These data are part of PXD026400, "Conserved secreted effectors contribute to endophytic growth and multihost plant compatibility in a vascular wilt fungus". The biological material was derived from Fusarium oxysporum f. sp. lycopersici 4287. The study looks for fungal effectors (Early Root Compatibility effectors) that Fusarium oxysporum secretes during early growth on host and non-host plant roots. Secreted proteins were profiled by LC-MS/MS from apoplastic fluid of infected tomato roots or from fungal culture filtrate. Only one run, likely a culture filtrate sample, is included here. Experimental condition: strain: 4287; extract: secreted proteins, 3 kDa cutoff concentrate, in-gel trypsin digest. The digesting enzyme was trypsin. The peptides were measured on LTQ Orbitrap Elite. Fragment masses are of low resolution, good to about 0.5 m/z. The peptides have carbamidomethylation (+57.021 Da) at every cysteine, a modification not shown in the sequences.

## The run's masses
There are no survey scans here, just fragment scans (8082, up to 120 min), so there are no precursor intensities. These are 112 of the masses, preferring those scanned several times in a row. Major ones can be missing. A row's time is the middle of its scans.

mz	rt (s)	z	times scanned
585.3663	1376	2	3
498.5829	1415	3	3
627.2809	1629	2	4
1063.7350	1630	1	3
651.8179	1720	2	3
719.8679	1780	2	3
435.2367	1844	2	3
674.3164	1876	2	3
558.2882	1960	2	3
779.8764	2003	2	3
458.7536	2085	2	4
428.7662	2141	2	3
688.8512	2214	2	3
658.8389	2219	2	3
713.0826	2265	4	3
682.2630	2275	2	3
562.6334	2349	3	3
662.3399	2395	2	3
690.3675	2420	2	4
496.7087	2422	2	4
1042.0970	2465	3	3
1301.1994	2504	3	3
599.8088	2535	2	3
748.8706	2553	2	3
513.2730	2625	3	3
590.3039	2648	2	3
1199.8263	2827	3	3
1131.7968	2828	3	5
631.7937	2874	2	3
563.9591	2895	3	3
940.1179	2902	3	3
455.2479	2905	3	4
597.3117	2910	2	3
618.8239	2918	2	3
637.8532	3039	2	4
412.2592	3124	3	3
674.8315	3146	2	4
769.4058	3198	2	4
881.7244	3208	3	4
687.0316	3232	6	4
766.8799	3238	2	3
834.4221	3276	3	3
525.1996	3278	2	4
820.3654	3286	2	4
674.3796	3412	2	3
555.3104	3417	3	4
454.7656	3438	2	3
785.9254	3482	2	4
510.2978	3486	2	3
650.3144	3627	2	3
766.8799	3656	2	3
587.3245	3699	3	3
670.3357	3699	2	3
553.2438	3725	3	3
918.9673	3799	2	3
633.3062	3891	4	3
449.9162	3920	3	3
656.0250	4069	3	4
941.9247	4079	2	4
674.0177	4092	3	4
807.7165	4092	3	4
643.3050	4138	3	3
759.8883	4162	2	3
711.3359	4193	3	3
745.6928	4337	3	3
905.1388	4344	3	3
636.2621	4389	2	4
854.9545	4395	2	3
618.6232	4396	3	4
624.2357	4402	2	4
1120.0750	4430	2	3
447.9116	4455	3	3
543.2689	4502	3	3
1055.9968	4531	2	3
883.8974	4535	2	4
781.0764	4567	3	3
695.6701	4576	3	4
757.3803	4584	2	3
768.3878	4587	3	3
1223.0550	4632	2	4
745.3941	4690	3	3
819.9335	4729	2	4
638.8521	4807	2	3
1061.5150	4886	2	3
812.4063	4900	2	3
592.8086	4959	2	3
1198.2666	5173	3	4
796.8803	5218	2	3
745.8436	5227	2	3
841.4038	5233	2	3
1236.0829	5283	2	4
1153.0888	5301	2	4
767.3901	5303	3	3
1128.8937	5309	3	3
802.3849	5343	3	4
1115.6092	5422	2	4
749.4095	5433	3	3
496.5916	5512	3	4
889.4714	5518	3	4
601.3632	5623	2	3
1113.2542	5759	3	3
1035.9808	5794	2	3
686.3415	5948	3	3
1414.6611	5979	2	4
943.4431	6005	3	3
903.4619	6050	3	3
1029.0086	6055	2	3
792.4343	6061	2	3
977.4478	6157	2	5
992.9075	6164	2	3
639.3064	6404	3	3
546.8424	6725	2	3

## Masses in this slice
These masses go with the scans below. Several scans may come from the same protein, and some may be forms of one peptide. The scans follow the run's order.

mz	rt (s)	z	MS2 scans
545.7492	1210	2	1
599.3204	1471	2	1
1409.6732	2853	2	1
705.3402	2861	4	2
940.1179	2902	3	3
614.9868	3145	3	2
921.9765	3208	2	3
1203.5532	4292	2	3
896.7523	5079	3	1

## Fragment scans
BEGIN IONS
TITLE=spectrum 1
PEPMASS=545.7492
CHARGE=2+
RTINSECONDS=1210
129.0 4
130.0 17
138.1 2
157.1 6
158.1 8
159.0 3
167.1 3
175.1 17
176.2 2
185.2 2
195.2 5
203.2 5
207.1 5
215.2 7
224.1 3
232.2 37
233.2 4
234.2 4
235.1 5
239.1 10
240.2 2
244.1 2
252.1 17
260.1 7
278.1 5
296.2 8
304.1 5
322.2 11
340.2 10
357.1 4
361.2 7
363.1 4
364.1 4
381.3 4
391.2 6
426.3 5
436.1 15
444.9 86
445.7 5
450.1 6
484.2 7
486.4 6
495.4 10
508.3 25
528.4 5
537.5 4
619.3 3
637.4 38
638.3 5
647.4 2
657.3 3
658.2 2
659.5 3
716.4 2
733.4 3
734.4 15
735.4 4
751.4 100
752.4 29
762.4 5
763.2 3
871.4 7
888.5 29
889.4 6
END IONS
Rank 1: TTHNEFEGR
Confidence in the match: firm
Not ruled out: none found
From: Subtilisin (FOXG_01145, A0A0J9U9M0)
Fragment ions: 751.4 (y6), 444.9 (y7++), 637.4 (y5), 232.2 (y2), 752.4 (y6 iso1), 888.5 (y7), 508.3 (y4), 175.1 (a2 or y1), 734.4 (y6-NH3), 436.1 (b4-H2O), 322.2 (b3-H2O), 340.2 (b3), 495.4 (y8++), 158.1 (y1-NH3), 871.4 (y7-NH3), 215.2 (y2-NH3), 361.2 (y3), 889.4 (y7 iso1), 157.1 (y1-H2O), 638.3 (y5 iso1), 203.2 (b2), 735.4 (y6-NH3 iso1), 733.4 (y6-H2O), 619.3 (y5-H2O), 185.2 (b2-H2O)

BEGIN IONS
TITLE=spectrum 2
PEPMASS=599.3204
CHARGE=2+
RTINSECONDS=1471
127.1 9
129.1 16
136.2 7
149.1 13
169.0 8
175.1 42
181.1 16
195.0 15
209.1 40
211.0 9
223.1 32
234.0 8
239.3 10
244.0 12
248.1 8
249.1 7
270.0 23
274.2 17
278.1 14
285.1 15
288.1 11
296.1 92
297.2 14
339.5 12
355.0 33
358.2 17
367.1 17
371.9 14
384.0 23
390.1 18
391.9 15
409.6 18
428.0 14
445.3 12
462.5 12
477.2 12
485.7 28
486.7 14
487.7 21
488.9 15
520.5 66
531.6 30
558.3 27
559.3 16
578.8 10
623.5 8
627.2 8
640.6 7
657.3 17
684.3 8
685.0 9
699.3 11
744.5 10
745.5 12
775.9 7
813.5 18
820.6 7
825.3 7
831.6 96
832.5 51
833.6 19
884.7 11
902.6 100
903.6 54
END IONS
Rank 1: TGHASSVLGNVR
Confidence in the match: firm
Not ruled out: none found
From: t-SNARE coiled-coil homology domain-containing protein (FOXG_05496, A0A0J9UV68)
Fragment ions: 902.6 (y9), 831.6 (y8), 296.1 (b3), 520.5 (y10++), 903.6 (y9 iso1), 832.5 (y8 iso1), 175.1 (y1), 558.3 (y5), 274.2 (y2), 367.1 (b4), 657.3 (y6), 278.1 (b3-H2O), 445.3 (y4), 744.5 (y7)

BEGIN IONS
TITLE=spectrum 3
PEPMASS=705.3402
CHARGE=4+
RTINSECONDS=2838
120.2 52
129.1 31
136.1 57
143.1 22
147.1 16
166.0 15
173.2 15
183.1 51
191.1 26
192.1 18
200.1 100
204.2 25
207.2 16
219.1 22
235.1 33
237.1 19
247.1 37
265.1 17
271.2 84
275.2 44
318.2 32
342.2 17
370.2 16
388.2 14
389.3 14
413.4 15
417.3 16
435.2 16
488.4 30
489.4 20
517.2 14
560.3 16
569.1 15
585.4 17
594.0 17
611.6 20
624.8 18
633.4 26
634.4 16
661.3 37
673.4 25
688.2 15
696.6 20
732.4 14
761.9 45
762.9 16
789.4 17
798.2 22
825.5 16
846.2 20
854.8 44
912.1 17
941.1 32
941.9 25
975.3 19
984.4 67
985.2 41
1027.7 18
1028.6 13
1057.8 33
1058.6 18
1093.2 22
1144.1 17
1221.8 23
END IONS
Rank 1: AQAVYTAFSGDNADSVGHGTHVSGTIAGK
Confidence in the match: firm
Not ruled out: none found
From: Subtilisin (FOXG_01145, A0A0J9U9M0)
Fragment ions: 200.1 (b2), 271.2 (b3), 984.4 (y21++), 136.1 (imm(Y)), 120.2 (imm(F)), 183.1 (b2-NH3), 761.9 (y16++), 854.8 (y18++), 275.2 (y3), 661.3 (y14++), 1057.8 (y22++), 129.1 (y1-H2O), 633.4 (y7), 204.2 (y2), 1221.8 (y13), 1093.2 (y23++), 489.4 (y5), 611.6 (y13++), 1027.7 (y11), 912.1 (y19++), 147.1 (y1), 370.2 (b4), 388.2 (y4), 732.4 (y8), 1028.6 (y11 iso1)

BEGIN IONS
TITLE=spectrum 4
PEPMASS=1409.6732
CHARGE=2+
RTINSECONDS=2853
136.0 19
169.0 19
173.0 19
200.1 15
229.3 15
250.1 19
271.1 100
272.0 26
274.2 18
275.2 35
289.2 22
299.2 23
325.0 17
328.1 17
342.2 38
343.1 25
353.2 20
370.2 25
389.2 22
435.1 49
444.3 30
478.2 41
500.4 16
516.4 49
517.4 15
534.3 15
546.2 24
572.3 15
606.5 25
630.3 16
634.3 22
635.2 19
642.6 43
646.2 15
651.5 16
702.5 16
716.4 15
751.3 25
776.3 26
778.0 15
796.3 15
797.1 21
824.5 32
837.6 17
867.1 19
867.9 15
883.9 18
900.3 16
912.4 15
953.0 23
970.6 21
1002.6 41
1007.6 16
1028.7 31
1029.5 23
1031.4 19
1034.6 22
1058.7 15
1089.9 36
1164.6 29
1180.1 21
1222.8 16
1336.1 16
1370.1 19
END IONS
Same neutral mass as scan 3, in a different charge state and at about the same time. The peaks in common include scan 3's b2, b3, b4 and y3.
Rank 1: AQAVYTAFSGDNADSVGHGTHVSGTIAGK
Confidence in the match: good
Not ruled out: none found
From: Subtilisin (FOXG_01145, A0A0J9U9M0)
Fragment ions: 271.1 (b3), 516.4 (b5-NH3), 342.2 (a4), 275.2 (y3), 1164.6 (y12), 370.2 (b4), 606.5 (a6), 546.2 (y6), 634.3 (b6), 970.6 (y10), 353.2 (b4-NH3), 136.0 (imm(Y)), 200.1 (b2), 517.4 (b5-NH3 iso1)

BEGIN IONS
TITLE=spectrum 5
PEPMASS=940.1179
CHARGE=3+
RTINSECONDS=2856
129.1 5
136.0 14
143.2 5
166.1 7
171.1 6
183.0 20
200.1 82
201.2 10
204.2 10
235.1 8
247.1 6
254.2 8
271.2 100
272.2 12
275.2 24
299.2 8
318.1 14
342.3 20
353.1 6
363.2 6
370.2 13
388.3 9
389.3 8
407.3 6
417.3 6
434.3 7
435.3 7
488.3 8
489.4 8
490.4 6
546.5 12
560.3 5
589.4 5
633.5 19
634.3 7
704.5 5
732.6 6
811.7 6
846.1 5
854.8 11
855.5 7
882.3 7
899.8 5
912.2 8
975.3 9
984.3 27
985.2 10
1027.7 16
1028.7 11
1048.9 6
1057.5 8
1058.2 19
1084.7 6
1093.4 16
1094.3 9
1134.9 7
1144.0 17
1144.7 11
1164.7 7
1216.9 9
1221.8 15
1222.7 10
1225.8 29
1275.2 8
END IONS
The same neutral mass as scan 4, in a different charge state and at about the same time. Recurring here: that scan's b2, b3, b4, y3, y6 and y12.
Rank 1: AQAVYTAFSGDNADSVGHGTHVSGTIAGK
Confidence in the match: firm
Not ruled out: none found
From: Subtilisin (FOXG_01145, A0A0J9U9M0)
Fragment ions: 271.2 (b3), 200.1 (b2), 984.3 (y21++), 275.2 (y3), 342.3 (a4), 633.5 (y7), 1144.0 (y24++), 1027.7 (y11), 1093.4 (y23++ or b22++), 1221.8 (y13), 136.0 (imm(Y)), 370.2 (b4), 546.5 (y6), 854.8 (y18++), 1028.7 (y11 iso1), 1222.7 (y13 iso1), 204.2 (y2), 975.3 (b20++ or y21-H2O++), 388.3 (y4), 254.2 (b3-NH3), 912.2 (y19++), 1057.5 (y22++), 1164.7 (y12), 732.6 (y8), 704.5 (y15++)

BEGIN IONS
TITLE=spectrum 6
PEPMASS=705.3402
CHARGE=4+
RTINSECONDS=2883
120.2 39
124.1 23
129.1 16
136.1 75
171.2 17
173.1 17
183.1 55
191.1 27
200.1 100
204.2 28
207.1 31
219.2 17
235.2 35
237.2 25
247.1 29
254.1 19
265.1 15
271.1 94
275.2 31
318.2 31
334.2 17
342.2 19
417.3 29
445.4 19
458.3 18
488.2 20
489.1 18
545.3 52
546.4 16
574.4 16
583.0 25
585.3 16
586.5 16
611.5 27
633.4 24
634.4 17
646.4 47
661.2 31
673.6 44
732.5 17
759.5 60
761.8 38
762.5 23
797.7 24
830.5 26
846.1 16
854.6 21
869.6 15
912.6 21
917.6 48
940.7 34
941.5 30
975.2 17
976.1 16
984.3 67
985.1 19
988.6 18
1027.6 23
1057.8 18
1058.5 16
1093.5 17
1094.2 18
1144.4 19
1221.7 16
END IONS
The same precursor as scan 3. The peaks in common include that scan's y11, y13, y13++, y14++, y16++, y18++, y21++ and y22++.
Rank 1: AQAVYTAFSGDNADSVGHGTHVSGTIAGK
Confidence in the match: firm
Not ruled out: none found
From: Subtilisin (FOXG_01145, A0A0J9U9M0)
Fragment ions: 200.1 (b2), 271.1 (b3), 136.1 (imm(Y)), 984.3 (y21++), 183.1 (b2-NH3), 120.2 (imm(F)), 761.8 (y16++), 940.7 (y20++), 661.2 (y14++), 275.2 (y3), 204.2 (y2), 611.5 (y13++), 583.0 (y12++), 797.7 (y17++), 633.4 (y7), 1027.6 (y11), 854.6 (y18++), 254.1 (b3-NH3), 342.2 (a4), 1057.8 (y22++), 732.5 (y8), 129.1 (y1-H2O), 1221.7 (y13), 869.6 (y9)

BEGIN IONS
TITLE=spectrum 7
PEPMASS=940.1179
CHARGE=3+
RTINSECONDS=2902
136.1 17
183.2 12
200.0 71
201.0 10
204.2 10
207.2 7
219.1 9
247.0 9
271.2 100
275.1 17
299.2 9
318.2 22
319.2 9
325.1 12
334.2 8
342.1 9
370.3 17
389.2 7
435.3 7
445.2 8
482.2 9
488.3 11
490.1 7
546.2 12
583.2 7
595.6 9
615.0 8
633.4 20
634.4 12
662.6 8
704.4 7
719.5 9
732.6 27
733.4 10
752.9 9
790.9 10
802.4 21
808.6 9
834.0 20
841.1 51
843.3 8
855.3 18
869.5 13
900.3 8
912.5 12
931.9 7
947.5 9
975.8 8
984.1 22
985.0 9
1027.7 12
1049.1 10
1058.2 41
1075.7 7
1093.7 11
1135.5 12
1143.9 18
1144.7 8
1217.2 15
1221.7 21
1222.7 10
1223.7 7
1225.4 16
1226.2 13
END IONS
Same precursor as scan 5. The peaks in common include scan 5's y3, y7, y8, y11, y13, y15++, y21++ and y24++.
Rank 1: AQAVYTAFSGDNADSVGHGTHVSGTIAGK
Confidence in the match: firm
Not ruled out: none found
From: Subtilisin (FOXG_01145, A0A0J9U9M0)
Fragment ions: 271.2 (b3), 200.0 (b2), 732.6 (y8), 984.1 (y21++), 1221.7 (y13), 633.4 (y7), 1143.9 (y24++), 275.1 (y3), 370.3 (b4), 136.1 (imm(Y)), 1225.4 (y25++), 869.5 (y9), 183.2 (b2-NH3), 1027.7 (y11), 1093.7 (b22++), 204.2 (y2), 1222.7 (y13 iso1), 733.4 (y8 iso1), 975.8 (b20++ or y21-NH3++), 583.2 (y12++), 704.4 (y15++)

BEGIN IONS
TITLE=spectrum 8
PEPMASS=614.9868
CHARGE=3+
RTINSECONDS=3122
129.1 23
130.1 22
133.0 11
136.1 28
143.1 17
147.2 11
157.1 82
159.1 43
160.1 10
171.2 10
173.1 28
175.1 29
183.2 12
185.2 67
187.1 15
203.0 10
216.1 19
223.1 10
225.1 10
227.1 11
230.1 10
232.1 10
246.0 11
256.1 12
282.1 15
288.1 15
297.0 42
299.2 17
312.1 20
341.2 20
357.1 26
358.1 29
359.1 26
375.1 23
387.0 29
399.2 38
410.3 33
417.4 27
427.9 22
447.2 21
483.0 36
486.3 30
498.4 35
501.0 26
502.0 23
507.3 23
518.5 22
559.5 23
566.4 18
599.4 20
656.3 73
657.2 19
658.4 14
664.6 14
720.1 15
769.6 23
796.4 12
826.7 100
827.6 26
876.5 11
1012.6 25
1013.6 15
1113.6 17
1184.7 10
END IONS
Rank 1: ALTTQSGATWGLGTVSHR
Confidence in the match: firm
Not ruled out: none found
From: Subtilisin (FOXG_01145, A0A0J9U9M0)
Fragment ions: 826.7 (y8), 157.1 (a2 or y1-H2O), 656.3 (y6), 185.2 (b2), 159.1 (imm(W)), 399.2 (y3), 498.4 (y4), 175.1 (y1), 827.6 (y8 iso1), 1012.6 (y9), 769.6 (y7), 312.1 (y2), 599.4 (y5), 657.2 (y6 iso1), 1113.6 (y10), 1013.6 (y9 iso1), 664.6 (b14-H2O++ or y13++), 1184.7 (y11)

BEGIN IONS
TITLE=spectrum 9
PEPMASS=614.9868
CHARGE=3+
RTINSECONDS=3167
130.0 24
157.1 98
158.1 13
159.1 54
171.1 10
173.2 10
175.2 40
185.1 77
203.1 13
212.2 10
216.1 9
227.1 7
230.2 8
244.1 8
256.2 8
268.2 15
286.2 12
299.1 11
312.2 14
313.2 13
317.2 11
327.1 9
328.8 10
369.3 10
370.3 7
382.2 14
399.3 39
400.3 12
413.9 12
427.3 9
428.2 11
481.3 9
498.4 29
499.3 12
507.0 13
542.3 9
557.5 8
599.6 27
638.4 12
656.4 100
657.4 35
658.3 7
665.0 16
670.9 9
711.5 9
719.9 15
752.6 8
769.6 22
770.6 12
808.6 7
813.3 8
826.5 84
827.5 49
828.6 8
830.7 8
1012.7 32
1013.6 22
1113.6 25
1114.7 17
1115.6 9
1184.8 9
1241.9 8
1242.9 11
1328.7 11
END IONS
Same precursor as scan 8. Recurring here: scan 8's y4, y5, y6, y7, y8, y9, y10 and y11.
Rank 1: ALTTQSGATWGLGTVSHR
Confidence in the match: firm
Not ruled out: none found
From: Subtilisin (FOXG_01145, A0A0J9U9M0)
Fragment ions: 656.4 (y6), 157.1 (y1-H2O or a2), 826.5 (y8), 185.1 (b2), 159.1 (imm(W)), 827.5 (y8 iso1), 175.2 (y1), 399.3 (y3), 657.4 (y6 iso1), 1012.7 (y9), 498.4 (y4), 599.6 (y5), 1113.6 (y10), 1013.6 (y9 iso1), 769.6 (y7), 1114.7 (y10 iso1), 665.0 (y13++), 719.9 (y14-H2O++), 268.2 (b3-H2O), 312.2 (y2), 382.2 (y3-NH3), 507.0 (y9++), 400.3 (y3 iso1), 638.4 (y6-H2O), 499.3 (y4 iso1), 770.6 (y7 iso1), 413.9 (y8++), 286.2 (b3), 1328.7 (y13), 328.8 (y6++), 369.3 (b4-H2O), 481.3 (y4-NH3), 1184.8 (y11), 557.5 (y10++), 752.6 (y7-NH3), 1241.9 (y12), 808.6 (y8-H2O)

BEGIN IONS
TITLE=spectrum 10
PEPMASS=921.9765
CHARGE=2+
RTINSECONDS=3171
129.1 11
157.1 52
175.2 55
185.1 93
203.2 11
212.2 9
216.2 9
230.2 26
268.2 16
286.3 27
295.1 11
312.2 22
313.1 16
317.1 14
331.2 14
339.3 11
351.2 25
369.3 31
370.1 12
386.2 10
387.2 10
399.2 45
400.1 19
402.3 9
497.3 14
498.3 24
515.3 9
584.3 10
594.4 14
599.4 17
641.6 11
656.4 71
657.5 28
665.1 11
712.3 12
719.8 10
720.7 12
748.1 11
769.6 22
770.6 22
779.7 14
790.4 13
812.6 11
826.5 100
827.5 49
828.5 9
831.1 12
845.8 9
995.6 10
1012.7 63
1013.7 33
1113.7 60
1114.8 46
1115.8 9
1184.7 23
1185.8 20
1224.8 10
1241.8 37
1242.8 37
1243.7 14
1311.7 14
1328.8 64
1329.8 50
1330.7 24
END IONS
The same neutral mass as scan 8, at another charge. Shared peaks include that scan's y3, y5, y6, y7, y8, y9, y10 and y11.
Rank 1: ALTTQSGATWGLGTVSHR
Confidence in the match: firm
Not ruled out: none found
From: Subtilisin (FOXG_01145, A0A0J9U9M0)
Fragment ions: 826.5 (y8), 185.1 (b2), 656.4 (y6), 1328.8 (y13), 1012.7 (y9), 1113.7 (y10), 175.2 (y1), 157.1 (a2 or y1-H2O), 1329.8 (y13 iso1), 827.5 (y8 iso1), 1114.8 (y10 iso1), 399.2 (y3), 1241.8 (y12), 1013.7 (y9 iso1), 369.3 (b4-H2O), 657.5 (y6 iso1), 286.3 (b3), 498.3 (y4 or b5-NH3), 1184.7 (y11), 769.6 (y7), 312.2 (y2), 1185.8 (y11 iso1), 599.4 (y5), 268.2 (b3-H2O), 1311.7 (y13-NH3), 497.3 (b5-H2O), 779.7 (y15++), 665.1 (y13++), 584.3 (b6-H2O), 387.2 (b4), 995.6 (y9-NH3), 515.3 (b5)

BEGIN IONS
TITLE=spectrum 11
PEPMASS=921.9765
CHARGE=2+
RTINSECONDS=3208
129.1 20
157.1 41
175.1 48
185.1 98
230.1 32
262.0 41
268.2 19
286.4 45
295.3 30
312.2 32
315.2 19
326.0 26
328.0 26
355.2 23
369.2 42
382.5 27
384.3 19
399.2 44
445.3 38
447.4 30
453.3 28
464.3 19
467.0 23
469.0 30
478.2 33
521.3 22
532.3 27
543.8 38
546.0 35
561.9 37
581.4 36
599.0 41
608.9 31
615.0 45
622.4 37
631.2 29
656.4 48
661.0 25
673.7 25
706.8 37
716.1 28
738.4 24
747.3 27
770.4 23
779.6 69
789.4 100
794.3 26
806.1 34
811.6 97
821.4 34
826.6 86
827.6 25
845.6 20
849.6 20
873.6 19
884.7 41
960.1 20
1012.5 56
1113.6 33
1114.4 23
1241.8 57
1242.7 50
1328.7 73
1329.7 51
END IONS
The same precursor as scan 10. The peaks in common include that scan's y3, y6, y8, y9, y10, y12, y13 and y15++.
Rank 1: ALTTQSGATWGLGTVSHR
Confidence in the match: firm
Not ruled out: none found
From: Subtilisin (FOXG_01145, A0A0J9U9M0)
Fragment ions: 185.1 (b2), 826.6 (y8), 1328.7 (y13), 779.6 (y15++), 1241.8 (y12), 1012.5 (y9), 1329.7 (y13 iso1), 1242.7 (y12 iso1), 656.4 (y6), 175.1 (y1), 286.4 (b3), 399.2 (y3), 369.2 (b4-H2O), 157.1 (a2 or y1-H2O), 1113.6 (y10), 312.2 (y2), 827.6 (y8 iso1), 770.4 (y15-H2O++), 268.2 (b3-H2O)

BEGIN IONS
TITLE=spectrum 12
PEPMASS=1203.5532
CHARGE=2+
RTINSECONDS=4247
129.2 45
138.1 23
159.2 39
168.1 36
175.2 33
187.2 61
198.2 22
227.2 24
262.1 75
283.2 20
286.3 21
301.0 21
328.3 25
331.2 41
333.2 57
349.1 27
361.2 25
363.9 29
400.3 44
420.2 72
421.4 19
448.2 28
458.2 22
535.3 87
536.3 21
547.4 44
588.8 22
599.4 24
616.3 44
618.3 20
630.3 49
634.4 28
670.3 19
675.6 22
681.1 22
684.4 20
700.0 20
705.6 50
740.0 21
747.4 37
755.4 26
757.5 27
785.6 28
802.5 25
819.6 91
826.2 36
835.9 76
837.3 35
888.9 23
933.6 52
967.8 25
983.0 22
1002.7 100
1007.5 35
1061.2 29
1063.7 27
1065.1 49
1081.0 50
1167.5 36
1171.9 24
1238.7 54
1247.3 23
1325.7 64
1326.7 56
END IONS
Rank 1: SVVNM[Oxidation]SLGGGYSASFNNAVDSASR
Confidence in the match: firm
Not ruled out: none found
From: Subtilisin (FOXG_01145, A0A0J9U9M0)
Fragment ions: 819.6 (y8), 535.3 (y5), 262.1 (y2), 420.2 (y4), 1325.7 (y13), 187.2 (b2), 333.2 (y3), 1238.7 (y12), 933.6 (y9), 705.6 (y7), 547.4 (b5), 400.3 (b4), 159.2 (a2), 747.4 (b7), 1167.5 (y11), 175.2 (y1), 1061.2 (y21++), 634.4 (y6 or b6), 1063.7 (b11-H2O or y10-NH3), 286.3 (b3), 536.3 (y5 iso1), 421.4 (y4 iso1)

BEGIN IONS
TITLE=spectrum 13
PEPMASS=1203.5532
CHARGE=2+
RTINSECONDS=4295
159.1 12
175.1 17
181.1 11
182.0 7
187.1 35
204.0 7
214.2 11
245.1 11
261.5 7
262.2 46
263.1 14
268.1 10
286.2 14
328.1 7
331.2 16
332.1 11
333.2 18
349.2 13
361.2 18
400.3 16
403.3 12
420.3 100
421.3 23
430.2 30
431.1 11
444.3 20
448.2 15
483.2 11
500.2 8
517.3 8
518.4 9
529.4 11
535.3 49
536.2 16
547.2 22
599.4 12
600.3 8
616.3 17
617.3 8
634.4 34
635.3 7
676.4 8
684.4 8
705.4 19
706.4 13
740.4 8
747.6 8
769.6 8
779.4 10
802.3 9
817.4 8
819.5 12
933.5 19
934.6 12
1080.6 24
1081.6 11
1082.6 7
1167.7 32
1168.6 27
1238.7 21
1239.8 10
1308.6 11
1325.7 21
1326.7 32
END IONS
Same precursor as scan 12. Shared peaks include that scan's y4, y5, y7, y8, y9, y11, y12 and y13.
Rank 1: SVVNM[Oxidation]SLGGGYSASFNNAVDSASR
Confidence in the match: firm
Not ruled out: none found
From: Subtilisin (FOXG_01145, A0A0J9U9M0)
Fragment ions: 420.3 (y4), 535.3 (y5), 262.2 (y2), 187.1 (b2), 634.4 (y6), 1167.7 (y11), 1326.7 (b14), 1080.6 (y10), 421.3 (y4 iso1), 547.2 (b5), 1238.7 (y12), 1325.7 (y13), 933.5 (y9), 705.4 (y7), 333.2 (y3), 175.1 (y1), 616.3 (b6-H2O or y6-H2O), 400.3 (b4), 536.2 (y5 iso1), 286.2 (b3), 819.5 (y8), 934.6 (y9 iso1), 159.1 (a2), 403.3 (y4-NH3), 245.1 (y2-NH3), 1308.6 (b14-H2O or y13-NH3), 529.4 (b5-H2O), 1239.8 (y12 iso1), 517.3 (y5-H2O), 747.6 (b7), 635.3 (y6 iso1)

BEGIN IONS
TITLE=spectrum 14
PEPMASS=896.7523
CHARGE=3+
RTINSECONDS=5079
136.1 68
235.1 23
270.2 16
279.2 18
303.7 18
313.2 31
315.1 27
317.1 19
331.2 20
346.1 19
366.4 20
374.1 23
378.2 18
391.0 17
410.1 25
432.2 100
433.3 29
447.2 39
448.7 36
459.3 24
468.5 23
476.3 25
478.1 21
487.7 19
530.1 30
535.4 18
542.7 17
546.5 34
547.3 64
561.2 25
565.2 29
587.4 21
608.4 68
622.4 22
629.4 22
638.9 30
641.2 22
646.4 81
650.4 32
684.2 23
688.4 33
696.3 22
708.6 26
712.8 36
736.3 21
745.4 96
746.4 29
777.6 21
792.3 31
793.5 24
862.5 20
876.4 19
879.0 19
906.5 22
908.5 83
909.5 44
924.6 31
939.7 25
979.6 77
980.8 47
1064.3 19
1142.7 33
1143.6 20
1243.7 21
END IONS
Rank 1: GSTSYIYDTNAGTNTYAYVVDTGVR
Confidence in the match: good
Not ruled out: none found
From: Subtilisin (FOXG_01145, A0A0J9U9M0)
Fragment ions: 432.2 (y4), 745.4 (y7), 908.5 (y8), 646.4 (y6), 979.6 (y9), 136.1 (imm(Y)), 547.3 (y5), 909.5 (y8 iso1), 1142.7 (y10), 313.2 (y3-H2O), 746.4 (y7 iso1), 433.3 (y4 iso1), 315.1 (b4-H2O), 622.4 (y11++), 629.4 (y6-NH3), 587.4 (b11++), 478.1 (b5-H2O), 1243.7 (y11), 1143.6 (y10 iso1), 331.2 (y3)

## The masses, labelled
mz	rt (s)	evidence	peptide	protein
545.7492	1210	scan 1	TTHNEFEGR	Subtilisin (A0A0J9U9M0)
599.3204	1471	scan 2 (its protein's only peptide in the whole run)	TGHASSVLGNVR	t-SNARE coiled-coil homology domain-containing protein (A0A0J9UV68) (rests on one peptide)
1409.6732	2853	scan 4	AQAVYTAFSGDNADSVGHGTHVSGTIAGK	Subtilisin (A0A0J9U9M0)
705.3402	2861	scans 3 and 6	AQAVYTAFSGDNADSVGHGTHVSGTIAGK	Subtilisin (A0A0J9U9M0)
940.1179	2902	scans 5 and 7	AQAVYTAFSGDNADSVGHGTHVSGTIAGK	Subtilisin (A0A0J9U9M0)
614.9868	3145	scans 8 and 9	ALTTQSGATWGLGTVSHR	Subtilisin (A0A0J9U9M0)
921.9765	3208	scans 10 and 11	ALTTQSGATWGLGTVSHR	Subtilisin (A0A0J9U9M0)
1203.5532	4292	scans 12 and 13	SVVNM[Oxidation]SLGGGYSASFNNAVDSASR	Subtilisin (A0A0J9U9M0)
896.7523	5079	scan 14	GSTSYIYDTNAGTNTYAYVVDTGVR	Subtilisin (A0A0J9U9M0)

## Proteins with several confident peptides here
- Scans 1, 3, 4, 5, 6, 7, 8, 9, 10, 11, 12, 13 and 14: 5 peptides of Subtilisin (FOXG_01145, A0A0J9U9M0). These scans cover residues 132-149, 152-214 and 260-283 of its 416 residues.